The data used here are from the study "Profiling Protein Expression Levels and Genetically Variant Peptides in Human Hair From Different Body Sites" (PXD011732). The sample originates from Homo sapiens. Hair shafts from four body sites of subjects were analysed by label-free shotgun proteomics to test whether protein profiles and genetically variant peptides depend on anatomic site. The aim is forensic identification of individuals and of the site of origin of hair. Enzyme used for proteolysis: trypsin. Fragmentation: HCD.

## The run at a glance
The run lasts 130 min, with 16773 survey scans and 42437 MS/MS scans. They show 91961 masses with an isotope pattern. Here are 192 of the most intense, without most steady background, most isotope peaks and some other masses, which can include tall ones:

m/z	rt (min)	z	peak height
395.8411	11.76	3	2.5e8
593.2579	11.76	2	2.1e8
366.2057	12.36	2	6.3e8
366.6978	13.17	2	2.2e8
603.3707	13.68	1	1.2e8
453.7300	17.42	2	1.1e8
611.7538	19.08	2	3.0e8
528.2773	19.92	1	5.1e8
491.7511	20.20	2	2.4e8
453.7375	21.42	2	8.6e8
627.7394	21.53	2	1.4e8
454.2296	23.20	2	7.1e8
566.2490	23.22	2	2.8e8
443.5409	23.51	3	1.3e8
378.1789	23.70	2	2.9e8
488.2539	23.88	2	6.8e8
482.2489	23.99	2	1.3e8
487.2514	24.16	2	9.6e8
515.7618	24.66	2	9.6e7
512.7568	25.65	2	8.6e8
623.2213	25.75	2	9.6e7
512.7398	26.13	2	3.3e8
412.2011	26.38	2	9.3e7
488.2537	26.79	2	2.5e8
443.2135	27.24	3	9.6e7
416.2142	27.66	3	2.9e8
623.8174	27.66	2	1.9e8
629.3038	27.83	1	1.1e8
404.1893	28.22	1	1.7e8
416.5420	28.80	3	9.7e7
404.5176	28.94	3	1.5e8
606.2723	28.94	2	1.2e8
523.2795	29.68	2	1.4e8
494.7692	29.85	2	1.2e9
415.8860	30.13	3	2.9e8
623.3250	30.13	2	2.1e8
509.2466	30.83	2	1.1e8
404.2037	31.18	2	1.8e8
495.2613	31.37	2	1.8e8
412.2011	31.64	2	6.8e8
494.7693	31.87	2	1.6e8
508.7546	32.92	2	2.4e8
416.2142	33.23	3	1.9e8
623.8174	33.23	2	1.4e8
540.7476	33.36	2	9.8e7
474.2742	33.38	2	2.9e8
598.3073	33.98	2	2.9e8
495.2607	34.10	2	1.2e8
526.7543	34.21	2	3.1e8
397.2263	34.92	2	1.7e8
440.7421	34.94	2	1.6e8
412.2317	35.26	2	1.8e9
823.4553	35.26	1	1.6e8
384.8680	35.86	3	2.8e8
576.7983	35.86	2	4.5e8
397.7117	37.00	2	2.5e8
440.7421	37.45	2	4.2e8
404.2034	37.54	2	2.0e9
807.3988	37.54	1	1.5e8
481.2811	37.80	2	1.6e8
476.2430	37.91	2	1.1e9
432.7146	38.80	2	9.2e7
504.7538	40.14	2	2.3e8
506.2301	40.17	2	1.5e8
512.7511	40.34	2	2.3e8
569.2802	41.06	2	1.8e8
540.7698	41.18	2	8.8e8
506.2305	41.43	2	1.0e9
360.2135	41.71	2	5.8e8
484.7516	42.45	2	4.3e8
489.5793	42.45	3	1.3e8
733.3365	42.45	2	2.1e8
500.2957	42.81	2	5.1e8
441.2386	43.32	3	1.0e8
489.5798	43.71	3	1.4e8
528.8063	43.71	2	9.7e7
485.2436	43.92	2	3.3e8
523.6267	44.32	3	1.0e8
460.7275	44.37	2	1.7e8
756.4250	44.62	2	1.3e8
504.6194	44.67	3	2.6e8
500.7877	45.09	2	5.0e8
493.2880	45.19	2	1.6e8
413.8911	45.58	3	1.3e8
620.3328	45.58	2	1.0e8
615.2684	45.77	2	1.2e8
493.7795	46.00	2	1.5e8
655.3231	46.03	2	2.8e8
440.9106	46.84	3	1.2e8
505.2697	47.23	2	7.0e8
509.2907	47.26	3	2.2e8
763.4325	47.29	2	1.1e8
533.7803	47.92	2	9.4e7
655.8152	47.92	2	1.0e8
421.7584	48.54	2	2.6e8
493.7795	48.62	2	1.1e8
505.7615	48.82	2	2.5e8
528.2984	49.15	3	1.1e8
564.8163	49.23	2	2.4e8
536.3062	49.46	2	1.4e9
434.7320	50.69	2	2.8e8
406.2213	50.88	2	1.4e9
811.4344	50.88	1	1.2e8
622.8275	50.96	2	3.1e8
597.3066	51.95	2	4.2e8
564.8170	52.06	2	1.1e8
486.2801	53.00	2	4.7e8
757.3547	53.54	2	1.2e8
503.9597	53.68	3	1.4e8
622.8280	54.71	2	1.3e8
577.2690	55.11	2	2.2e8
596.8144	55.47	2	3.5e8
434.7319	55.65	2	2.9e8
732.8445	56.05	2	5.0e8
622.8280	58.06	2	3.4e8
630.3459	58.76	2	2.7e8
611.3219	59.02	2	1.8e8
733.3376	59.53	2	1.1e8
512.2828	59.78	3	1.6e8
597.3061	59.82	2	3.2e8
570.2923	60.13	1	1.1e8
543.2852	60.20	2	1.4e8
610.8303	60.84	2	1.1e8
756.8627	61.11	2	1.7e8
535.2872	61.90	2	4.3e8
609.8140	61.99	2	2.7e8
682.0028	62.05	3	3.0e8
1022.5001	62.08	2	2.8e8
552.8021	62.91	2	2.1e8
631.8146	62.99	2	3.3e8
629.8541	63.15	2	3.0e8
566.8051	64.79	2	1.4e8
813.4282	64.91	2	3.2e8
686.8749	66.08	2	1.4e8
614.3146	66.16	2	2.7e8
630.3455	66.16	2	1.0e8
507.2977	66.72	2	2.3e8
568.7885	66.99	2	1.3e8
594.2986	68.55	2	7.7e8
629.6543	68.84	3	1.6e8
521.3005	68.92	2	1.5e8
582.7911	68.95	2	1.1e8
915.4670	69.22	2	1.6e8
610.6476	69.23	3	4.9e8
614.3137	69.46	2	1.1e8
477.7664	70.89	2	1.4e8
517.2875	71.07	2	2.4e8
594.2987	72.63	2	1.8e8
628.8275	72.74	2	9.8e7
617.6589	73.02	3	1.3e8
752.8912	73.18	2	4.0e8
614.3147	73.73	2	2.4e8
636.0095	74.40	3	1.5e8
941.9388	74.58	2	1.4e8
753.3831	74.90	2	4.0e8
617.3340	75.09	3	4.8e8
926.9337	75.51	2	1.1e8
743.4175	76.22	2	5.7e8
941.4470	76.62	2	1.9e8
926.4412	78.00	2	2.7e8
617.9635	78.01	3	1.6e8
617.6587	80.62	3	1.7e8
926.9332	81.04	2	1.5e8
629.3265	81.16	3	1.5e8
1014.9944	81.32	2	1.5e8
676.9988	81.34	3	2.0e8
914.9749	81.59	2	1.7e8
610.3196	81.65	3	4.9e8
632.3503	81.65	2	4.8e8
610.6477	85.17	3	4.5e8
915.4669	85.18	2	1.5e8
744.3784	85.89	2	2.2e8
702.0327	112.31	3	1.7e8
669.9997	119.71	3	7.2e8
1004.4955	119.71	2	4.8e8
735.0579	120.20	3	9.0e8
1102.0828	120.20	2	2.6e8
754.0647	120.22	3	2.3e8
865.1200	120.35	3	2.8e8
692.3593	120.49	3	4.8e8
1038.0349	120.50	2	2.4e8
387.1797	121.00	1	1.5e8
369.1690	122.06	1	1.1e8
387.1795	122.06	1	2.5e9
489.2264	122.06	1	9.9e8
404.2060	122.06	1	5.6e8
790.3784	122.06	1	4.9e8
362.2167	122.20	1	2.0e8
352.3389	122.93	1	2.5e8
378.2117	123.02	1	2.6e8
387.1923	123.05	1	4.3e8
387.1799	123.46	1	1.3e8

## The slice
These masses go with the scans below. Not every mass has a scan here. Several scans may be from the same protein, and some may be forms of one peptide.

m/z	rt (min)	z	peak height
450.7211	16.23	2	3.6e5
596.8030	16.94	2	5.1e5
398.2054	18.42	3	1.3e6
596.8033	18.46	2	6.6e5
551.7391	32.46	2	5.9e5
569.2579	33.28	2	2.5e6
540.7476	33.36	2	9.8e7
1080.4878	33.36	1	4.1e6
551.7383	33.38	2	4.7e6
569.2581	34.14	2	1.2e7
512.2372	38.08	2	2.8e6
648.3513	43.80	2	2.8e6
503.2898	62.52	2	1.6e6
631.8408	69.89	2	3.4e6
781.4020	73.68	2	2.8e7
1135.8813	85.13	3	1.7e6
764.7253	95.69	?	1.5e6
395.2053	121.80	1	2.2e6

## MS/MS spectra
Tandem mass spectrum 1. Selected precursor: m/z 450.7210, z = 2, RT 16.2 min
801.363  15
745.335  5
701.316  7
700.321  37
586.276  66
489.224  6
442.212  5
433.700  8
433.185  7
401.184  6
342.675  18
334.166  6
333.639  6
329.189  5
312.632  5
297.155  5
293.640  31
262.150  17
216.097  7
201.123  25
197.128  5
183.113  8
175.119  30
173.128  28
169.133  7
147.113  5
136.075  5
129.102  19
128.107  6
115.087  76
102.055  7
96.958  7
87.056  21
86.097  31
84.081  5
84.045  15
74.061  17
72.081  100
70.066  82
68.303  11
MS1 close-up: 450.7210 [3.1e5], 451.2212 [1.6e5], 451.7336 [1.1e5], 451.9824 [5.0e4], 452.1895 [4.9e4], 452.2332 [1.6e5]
Call: VTNPC(cam)GPR [high, 99%]
From: Keratin, type I cuticular Ha3-II (KRT33B, Q14525) (or a close relative)
Ion assignments: immonium P 70.066; immonium V 72.081; immonium T 74.061; immonium N 87.056; a2 173.128; y1 175.119; b2-H2O 183.113; b2 201.123; int. TN 216.097; y5++ 293.640; b3-H2O 297.155; y3 329.189; y7++ 401.184; p-NH3++ 442.212; y4 489.224; y5 586.276; y6 700.321; y7 801.363

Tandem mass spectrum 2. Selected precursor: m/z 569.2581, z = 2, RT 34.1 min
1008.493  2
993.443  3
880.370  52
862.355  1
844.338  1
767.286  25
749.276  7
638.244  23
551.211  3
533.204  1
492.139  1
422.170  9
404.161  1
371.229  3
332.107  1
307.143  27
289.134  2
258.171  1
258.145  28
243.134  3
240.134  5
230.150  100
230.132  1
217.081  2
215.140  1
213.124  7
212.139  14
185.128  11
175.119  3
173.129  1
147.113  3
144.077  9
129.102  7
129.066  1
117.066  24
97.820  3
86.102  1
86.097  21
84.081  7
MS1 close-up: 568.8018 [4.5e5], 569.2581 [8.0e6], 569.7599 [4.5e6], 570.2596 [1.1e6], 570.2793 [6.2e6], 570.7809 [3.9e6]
Call: (cam)-SLLESEDC(cam)K [medium, 70%]
From: Keratin, type I cuticular Ha3-II (KRT33B, Q14525) (or a close relative), if the peptide is right
Ion assignments: immonium K-NH3 84.081; immonium L/I 86.097; a1 117.066; y1-H2O 129.102; y1 147.113; int. LE-CO 215.140; int. ES 217.081; a2 230.150; b2-H2O 240.134; int. LE 243.134; b2 258.145; y2-H2O 289.134; y2 307.143; int. SED 332.107; b3 371.229; y3-H2O 404.161; y3 422.170; int. SEDC(cam) 492.139; y4-H2O 533.204; y4 551.211; y5 638.244; y6-H2O 749.276; y6 767.286; y7-H2O 862.355; y7 880.370

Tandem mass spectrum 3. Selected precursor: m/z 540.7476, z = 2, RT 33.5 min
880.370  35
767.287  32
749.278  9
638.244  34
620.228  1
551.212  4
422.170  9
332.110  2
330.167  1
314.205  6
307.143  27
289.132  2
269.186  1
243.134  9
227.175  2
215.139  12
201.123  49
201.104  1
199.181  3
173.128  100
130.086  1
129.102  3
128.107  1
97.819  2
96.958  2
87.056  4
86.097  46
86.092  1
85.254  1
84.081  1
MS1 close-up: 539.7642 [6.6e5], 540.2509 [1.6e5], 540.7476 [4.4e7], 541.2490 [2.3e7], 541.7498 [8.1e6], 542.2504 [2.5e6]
Call: SLLESEDC(cam)K [high, 99%]
From: Keratin, type I cuticular Ha3-II (KRT33B, Q14525) (or a close relative)
Ion assignments: immonium K-NH3 84.081; immonium L/I 86.097; y1-H2O 129.102; y1-NH3 130.086; a2 173.128; int. LL-CO 199.181; b2 201.123; int. LE-CO 215.139; int. LL 227.175; int. LE 243.134; y2-H2O 289.132; y2 307.143; b3 314.205; int. LES 330.167; int. SED 332.110; y3 422.170; y4 551.212; y5-H2O 620.228; y5 638.244; y6-H2O 749.278; y6 767.287; y7 880.370

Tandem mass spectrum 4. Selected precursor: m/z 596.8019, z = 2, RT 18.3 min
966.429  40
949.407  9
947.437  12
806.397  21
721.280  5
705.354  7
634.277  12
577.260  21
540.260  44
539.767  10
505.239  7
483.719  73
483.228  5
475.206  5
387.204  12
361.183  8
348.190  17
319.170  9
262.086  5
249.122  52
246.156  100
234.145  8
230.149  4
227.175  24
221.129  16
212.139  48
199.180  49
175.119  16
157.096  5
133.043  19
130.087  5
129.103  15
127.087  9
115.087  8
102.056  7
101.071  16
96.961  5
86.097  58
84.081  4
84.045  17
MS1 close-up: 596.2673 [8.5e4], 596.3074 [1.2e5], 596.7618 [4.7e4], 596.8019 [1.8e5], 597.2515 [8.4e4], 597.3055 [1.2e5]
Call: ILC(cam)TKSEN(deam)AR [high, 99%]
From: Keratin, type I cuticular Ha1 (KRT31, Q15323) (or a close relative)
Ion assignments: immonium E-H2O 84.045; immonium K-NH3 84.081; immonium L/I 86.097; immonium E 102.056; immonium C(cam) 133.043; y1 175.119; a2 199.180; int. TK-H2O 212.139; b2 227.175; int. TK 230.149; y2 246.156; int. C(cam)T 262.086; y3 361.183; b3 387.204; y8-NH3++ 475.206; y8++ 483.719; y9++ 540.260; y5 577.260; y6 705.354; y7 806.397; b8 947.437; y8-NH3 949.407; y8 966.429

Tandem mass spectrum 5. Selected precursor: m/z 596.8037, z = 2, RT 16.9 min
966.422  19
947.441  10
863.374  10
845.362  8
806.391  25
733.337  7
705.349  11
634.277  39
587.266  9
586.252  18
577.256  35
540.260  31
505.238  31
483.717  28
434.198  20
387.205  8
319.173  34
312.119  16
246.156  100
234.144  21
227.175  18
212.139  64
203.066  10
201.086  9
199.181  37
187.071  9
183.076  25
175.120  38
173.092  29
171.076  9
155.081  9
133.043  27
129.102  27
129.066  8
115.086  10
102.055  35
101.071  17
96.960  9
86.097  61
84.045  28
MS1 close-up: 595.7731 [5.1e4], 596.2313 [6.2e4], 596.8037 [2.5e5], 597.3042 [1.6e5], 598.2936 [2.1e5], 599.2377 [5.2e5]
The same precursor as scan 4. The peaks in common include scan 4's y1, y2, y5, y6, y7, y8, y8++ and y9++.
Call: ILC(cam)TKSEN(deam)AR [high, 99%]
From: Keratin, type I cuticular Ha1 (KRT31, Q15323) (or a close relative)
Ion assignments: immonium E-H2O 84.045; immonium L/I 86.097; immonium E 102.055; immonium C(cam) 133.043; y1 175.120; int. N(deam)A 187.071; a2 199.181; b2 227.175; y2 246.156; b3 387.205; y8++ 483.717; y9++ 540.260; y5 577.256; y6 705.349; y7 806.391; b8 947.441; y8 966.422

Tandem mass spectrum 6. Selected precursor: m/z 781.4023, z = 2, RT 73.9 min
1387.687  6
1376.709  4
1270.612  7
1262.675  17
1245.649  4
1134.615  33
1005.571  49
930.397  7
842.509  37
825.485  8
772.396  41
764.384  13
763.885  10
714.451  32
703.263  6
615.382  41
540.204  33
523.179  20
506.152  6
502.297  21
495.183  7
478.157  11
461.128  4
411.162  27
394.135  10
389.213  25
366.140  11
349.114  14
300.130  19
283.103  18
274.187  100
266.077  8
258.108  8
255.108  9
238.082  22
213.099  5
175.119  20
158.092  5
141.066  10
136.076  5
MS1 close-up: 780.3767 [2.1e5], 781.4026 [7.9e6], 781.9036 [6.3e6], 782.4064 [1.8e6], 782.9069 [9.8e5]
Call: (cam)-QNQEYQVLLDVR [low, 50%]
From: Keratin, type I cuticular Ha3-II (KRT33B, Q14525) (or a close relative), if the peptide is right
Ion assignments: immonium Y 136.076; a1 158.092; y1 175.119; int. QE 258.108; y2 274.187; b2-NH3 283.103; b2 300.130; y3 389.213; b3-NH3 411.162; y4 502.297; b4-NH3 540.204; y5 615.382; b5-NH3 703.263; y6 714.451; p-H2O++ 772.396; y7-NH3 825.485; y7 842.509; b7-NH3 930.397; y8 1005.571; y9 1134.615; y10-NH3 1245.649; y10 1262.675; b10-H2O 1270.612; y11 1376.709; b11 1387.687

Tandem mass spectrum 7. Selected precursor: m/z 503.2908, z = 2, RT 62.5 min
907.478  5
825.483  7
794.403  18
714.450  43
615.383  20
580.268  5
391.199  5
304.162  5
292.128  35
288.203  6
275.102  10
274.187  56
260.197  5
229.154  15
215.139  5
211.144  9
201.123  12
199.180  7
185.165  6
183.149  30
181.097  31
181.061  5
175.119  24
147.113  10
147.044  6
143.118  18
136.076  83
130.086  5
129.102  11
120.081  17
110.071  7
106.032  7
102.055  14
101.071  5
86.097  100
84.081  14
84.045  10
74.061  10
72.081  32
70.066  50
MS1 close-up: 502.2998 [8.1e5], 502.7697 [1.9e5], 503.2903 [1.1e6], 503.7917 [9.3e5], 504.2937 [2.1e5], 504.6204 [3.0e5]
Call: YQVLLDVR [fairly high, 95%]
From: Keratin, type I cuticular Ha3-II (KRT33B, Q14525) (or a close relative)
Ion assignments: immonium V 72.081; immonium Q-NH3 84.045; immonium L/I 86.097; immonium Q 101.071; immonium Y 136.076; y1 175.119; y2 274.187; b2-NH3 275.102; b2 292.128; b3 391.199; y5 615.383; y6 714.450; y7-NH3 825.483

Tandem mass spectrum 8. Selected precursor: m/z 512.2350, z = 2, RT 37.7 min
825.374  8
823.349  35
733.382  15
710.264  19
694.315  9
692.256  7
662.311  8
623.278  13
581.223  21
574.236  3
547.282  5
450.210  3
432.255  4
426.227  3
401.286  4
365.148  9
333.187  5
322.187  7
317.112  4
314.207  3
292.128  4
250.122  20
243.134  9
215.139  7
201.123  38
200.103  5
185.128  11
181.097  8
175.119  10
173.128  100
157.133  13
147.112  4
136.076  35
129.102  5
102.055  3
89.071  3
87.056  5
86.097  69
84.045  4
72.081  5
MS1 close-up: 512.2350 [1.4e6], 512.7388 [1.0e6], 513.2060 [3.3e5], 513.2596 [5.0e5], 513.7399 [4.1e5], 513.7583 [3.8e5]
Relative to scan 3, the neutral mass is about 57.03 Da lighter. The peaks in common include that scan's b2 and b3. Shifted by that mass: that scan's y2 to 250.122, y3 to 365.148, y5 to 581.223, y6 to 710.264, y7 to 823.349.
Call: SLLESEDCK [high, 99%]
From: Keratin, type I cuticular Ha3-II (KRT33B, Q14525) (or a close relative)
Ion assignments: immonium E-H2O 84.045; immonium L/I 86.097; immonium E 102.055; y1-H2O 129.102; y1 147.112; a2 173.128; b2 201.123; int. LE-CO 215.139; int. LE 243.134; y2 250.122; b3 314.207; y3 365.148; y5 581.223; y6-H2O 692.256; y6 710.264; y7 823.349

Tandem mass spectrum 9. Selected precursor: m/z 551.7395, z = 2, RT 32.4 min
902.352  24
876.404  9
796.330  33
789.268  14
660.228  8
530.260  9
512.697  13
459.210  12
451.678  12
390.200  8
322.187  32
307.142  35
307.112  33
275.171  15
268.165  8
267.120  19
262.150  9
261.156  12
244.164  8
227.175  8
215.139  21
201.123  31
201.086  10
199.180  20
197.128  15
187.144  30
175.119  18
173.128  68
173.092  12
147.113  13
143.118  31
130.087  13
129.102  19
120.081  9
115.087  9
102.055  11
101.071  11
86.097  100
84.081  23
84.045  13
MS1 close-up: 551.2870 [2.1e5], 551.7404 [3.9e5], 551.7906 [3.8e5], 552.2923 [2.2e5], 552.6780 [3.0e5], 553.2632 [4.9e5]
Relative to scan 3, this peptide measures about 21.98 Da heavier. The peaks in common include scan 3's b2 and y2. Moved by the same mass: scan 3's y5 to 660.228, y6 to 789.268, y7 to 902.352.
Call: SLLESEDC(cam)K + a sodium ion in place of a proton (+21.982 Da) (site open) [fairly high, 90%]
From: Keratin, type I cuticular Ha3-II (KRT33B, Q14525) (or a close relative)
Ion assignments: immonium E-H2O 84.045; immonium K-NH3 84.081; immonium L/I 86.097; immonium E 102.055; y1-H2O 129.102; y1-NH3 130.087; y1 147.113; a2 173.128; int. LL-CO 199.180; b2 201.123; int. LL 227.175; y2 307.142; y7++ 451.678; int. LESE 459.210; y5 660.228; y6 789.268; b7 796.330; y7 902.352

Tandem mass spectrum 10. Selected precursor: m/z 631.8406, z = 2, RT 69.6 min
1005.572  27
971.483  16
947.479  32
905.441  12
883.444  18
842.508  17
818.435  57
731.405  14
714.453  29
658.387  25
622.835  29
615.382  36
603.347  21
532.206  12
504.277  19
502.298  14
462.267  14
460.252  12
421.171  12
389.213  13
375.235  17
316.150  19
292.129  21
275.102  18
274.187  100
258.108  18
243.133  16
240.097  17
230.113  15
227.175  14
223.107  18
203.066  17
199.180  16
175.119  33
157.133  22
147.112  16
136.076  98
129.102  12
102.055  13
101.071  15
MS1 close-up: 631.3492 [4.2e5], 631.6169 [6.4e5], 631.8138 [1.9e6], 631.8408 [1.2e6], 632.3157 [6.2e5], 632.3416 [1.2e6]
Compared with scan 7, the neutral mass is about 257.10 Da heavier. Shared peaks include that scan's y1, y2, y5 and y6.
Call: QEYQVLLDVR [high, 99%]
From: Keratin, type I cuticular Ha3-II (KRT33B, Q14525) (or a close relative)
Ion assignments: a1 101.071; immonium E 102.055; immonium Y 136.076; y1 175.119; int. LL-CO 199.180; int. LL 227.175; a2 230.113; b2-H2O 240.097; b2 258.108; y2 274.187; int. YQ 292.129; y3 389.213; b3 421.171; y4 502.298; b4-NH3 532.206; y5 615.382; p-H2O++ 622.835; y6 714.453; y7 842.508; b8-H2O 971.483; y8 1005.572

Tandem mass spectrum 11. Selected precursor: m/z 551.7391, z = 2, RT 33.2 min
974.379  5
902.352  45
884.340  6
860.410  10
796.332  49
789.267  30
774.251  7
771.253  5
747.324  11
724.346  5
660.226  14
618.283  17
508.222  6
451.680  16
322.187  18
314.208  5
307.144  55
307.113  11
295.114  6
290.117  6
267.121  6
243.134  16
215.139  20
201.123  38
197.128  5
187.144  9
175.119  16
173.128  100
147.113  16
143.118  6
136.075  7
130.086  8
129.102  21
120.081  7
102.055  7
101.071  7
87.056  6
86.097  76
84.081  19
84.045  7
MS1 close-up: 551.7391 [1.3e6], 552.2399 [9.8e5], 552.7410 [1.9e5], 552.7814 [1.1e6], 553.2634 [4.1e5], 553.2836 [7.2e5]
Same precursor as scan 9. Shared peaks include scan 9's b2, b7, y1, y2, y5, y6, y7 and y7++.
Call: SLLESEDC(cam)K plus a sodium ion in place of a proton (+21.982 Da), site not determined [fairly high, 90%]
From: Keratin, type I cuticular Ha3-II (KRT33B, Q14525) (or a close relative)
Ion assignments: immonium E-H2O 84.045; immonium K-NH3 84.081; immonium L/I 86.097; immonium E 102.055; y1-H2O 129.102; y1-NH3 130.086; y1 147.113; a2 173.128; b2 201.123; int. LE-CO 215.139; int. LE 243.134; y2-NH3 290.117; y2 307.144; b3 314.208; y7++ 451.680; y8++ 508.222; y5 660.226; y6-H2O 771.253; y6 789.267; b7 796.332; y7-H2O 884.340; y7 902.352

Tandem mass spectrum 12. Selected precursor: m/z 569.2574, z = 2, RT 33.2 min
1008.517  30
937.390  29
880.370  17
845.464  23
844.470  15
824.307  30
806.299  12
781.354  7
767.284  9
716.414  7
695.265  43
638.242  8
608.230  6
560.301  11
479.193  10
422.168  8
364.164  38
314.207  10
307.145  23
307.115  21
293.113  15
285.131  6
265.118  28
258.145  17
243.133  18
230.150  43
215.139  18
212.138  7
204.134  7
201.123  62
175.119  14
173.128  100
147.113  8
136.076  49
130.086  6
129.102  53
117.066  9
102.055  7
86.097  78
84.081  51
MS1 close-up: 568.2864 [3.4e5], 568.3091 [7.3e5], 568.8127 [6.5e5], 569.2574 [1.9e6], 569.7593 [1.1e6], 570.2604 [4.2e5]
Call: SLLESED(cam)C(cam)K [low, 45%]; alternatively SLLESE(cam)DC(cam)K [very low, 30%]
From: Keratin, type I cuticular Ha3-II (KRT33B, Q14525) (or a close relative), if the peptide is right
Ion assignments (first sequence): immonium K-NH3 84.081; immonium L/I 86.097; immonium E 102.055; y1-H2O 129.102; y1-NH3 130.086; y1 147.113; a2 173.128; b2 201.123; int. LE-CO 215.139; int. LE 243.133; y2 307.145; b3 314.207; y3 479.193; y4 608.230; y5 695.265; y6-H2O 806.299; y6 824.307; y7 937.390

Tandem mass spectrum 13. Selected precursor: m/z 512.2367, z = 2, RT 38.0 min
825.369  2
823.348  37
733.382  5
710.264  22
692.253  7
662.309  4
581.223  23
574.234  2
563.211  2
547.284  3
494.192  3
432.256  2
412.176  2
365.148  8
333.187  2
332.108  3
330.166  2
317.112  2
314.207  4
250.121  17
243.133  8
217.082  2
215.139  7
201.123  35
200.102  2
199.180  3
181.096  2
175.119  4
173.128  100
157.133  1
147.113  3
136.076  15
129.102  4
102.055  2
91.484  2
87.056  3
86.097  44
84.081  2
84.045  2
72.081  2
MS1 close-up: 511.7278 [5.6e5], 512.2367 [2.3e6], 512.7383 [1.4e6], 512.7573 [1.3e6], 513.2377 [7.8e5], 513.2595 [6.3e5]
Same precursor as scan 8 and at about the same time. Shared peaks include scan 8's b2, b3, y1, y2, y3, y5, y6 and y7.
Call: SLLESEDCK [high, 99%]
From: Keratin, type I cuticular Ha3-II (KRT33B, Q14525) (or a close relative)
Ion assignments: immonium E-H2O 84.045; immonium K-NH3 84.081; immonium L/I 86.097; immonium E 102.055; y1-H2O 129.102; y1 147.113; a2 173.128; b2 201.123; int. LE-CO 215.139; int. ES 217.082; int. LE 243.133; y2 250.121; b3 314.207; int. LES 330.166; int. SED 332.108; y3 365.148; y7++ 412.176; y4 494.192; y5-H2O 563.211; y5 581.223; y6-H2O 692.253; y6 710.264; y7 823.348

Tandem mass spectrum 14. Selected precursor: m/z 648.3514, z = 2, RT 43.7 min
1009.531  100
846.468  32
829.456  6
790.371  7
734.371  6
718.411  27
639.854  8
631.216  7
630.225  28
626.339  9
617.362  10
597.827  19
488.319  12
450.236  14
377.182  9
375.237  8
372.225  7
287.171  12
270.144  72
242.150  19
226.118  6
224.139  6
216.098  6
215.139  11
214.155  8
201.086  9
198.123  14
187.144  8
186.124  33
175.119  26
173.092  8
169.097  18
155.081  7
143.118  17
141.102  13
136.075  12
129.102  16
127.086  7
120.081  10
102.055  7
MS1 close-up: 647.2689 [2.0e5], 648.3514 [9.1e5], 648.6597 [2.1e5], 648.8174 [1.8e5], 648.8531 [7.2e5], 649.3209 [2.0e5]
Call: TK(cam)YQTELSLR [low, 60%]; alternatively (cam)-TKYQTELSLR [very low, 15%]
From: Keratin, type I cuticular Ha1 (KRT31, Q15323) (or a close relative), if the peptide is right
Ion assignments (first sequence): immonium E 102.055; immonium Y 136.075; y1 175.119; b2-NH3 270.144; b2 287.171; y3 375.237; b3 450.236; y4 488.319; y9++ 597.827; y5 617.362; y6 718.411; b6-H2O 790.371; y7 846.468; y8 1009.531

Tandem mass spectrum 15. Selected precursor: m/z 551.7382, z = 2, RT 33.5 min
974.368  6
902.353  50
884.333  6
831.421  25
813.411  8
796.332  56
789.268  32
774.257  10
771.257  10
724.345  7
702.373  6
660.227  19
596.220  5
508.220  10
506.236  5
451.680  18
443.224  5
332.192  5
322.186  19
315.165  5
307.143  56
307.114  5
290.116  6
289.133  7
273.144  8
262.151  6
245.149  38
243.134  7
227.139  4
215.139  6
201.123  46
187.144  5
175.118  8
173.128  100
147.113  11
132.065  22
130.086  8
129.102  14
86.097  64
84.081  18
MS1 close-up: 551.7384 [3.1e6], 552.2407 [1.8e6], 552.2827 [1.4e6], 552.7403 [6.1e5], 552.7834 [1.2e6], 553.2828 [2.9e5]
The same precursor as scan 11 and at about the same time. A modification may sit on another residue here, which would move the fragments between the two sites. Recurring here: that scan's b7, y1, y2, y5, y6, y7, y7++ and y8++.
Call: SLLESEDC(cam)K with a sodium ion in place of a proton (+21.982 Da); the site is not settled [fairly high, 90%]
From: Keratin, type I cuticular Ha3-II (KRT33B, Q14525) (or a close relative)
Ion assignments: immonium K-NH3 84.081; immonium L/I 86.097; y1-H2O 129.102; y1-NH3 130.086; y1 147.113; a2 173.128; b2 201.123; int. LE-CO 215.139; int. LE 243.134; y2-H2O 289.133; y2-NH3 290.116; y2 307.143; y7++ 451.680; y8++ 508.220; y5 660.227; y6-H2O 771.257; y6 789.268; b7 796.332; y7 902.353

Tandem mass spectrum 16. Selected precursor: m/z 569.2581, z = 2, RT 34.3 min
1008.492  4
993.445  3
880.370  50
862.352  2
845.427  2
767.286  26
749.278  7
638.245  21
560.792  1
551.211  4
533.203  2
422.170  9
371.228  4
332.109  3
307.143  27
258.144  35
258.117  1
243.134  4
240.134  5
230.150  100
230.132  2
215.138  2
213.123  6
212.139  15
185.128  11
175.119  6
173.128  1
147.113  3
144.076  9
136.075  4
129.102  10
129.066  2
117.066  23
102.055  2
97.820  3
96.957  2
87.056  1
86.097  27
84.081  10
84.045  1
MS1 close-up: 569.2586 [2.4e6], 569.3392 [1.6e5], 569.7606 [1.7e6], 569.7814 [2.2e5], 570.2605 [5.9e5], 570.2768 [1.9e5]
Compared with scan 3, this peptide measures about 57.02 Da heavier. The peaks in common include that scan's y2, y3, y4, y5, y6 and y7. Moved by the same mass: that scan's b2 to 258.144, b3 to 371.228.
Call: (cam)-SLLESEDC(cam)K [medium, 80%]
From: Keratin, type I cuticular Ha3-II (KRT33B, Q14525) (or a close relative), if the peptide is right
Ion assignments: immonium E-H2O 84.045; immonium K-NH3 84.081; immonium L/I 86.097; immonium E 102.055; a1 117.066; y1-H2O 129.102; y1 147.113; int. LE-CO 215.138; a2 230.150; b2-H2O 240.134; int. LE 243.134; b2 258.144; y2 307.143; int. SED 332.109; b3 371.228; y3 422.170; y4-H2O 533.203; y4 551.211; y5 638.245; y6-H2O 749.278; y6 767.286; y7-H2O 862.352; y7 880.370; y8 993.445

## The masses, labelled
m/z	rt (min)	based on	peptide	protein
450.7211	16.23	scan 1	VTNPC(cam)GPR	KRT33B (or a close relative)
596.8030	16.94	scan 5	ILC(cam)TKSEN(deam)AR	KRT31 (or a close relative)
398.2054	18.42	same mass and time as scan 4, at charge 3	ILC(cam)TKSEN(deam)AR	KRT31 (or a close relative)
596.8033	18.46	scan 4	ILC(cam)TKSEN(deam)AR	KRT31 (or a close relative)
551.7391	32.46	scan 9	SLLESEDC(cam)K + a sodium ion in place of a proton (+21.982 Da) (site open)	KRT33B (or a close relative)
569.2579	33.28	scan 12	SLLESED(cam)C(cam)K (only a guess)	KRT33B (or a close relative), if the peptide is right
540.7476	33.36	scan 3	SLLESEDC(cam)K	KRT33B (or a close relative)
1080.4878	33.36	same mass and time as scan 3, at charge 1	SLLESEDC(cam)K	KRT33B (or a close relative)
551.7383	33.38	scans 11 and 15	SLLESEDC(cam)K + a sodium ion in place of a proton (+21.982 Da) (site open)	KRT33B (or a close relative)
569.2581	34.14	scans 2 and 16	(cam)-SLLESEDC(cam)K (uncertain)	KRT33B (or a close relative), if the peptide is right
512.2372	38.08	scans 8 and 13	SLLESEDCK	KRT33B (or a close relative)
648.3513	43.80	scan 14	TK(cam)YQTELSLR (uncertain)	KRT31 (or a close relative), if the peptide is right
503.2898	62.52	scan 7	YQVLLDVR	KRT33B (or a close relative)
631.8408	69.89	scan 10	QEYQVLLDVR	KRT33B (or a close relative)
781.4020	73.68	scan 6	(cam)-QNQEYQVLLDVR (only a guess)	KRT33B (or a close relative), if the peptide is right
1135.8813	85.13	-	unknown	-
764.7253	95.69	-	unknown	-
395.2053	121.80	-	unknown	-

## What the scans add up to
- Scans 1, 3, 7, 8, 9, 10, 11, 13 and 15: 4 peptides of Keratin, type I cuticular Ha3-II (KRT33B, Q14525). These scans cover residues 337-346, 358-366 and 386-393 of its 404 residues. 3 of the peptides could also come from a close relative. Scans 2, 6, 12 and 16 may belong here too.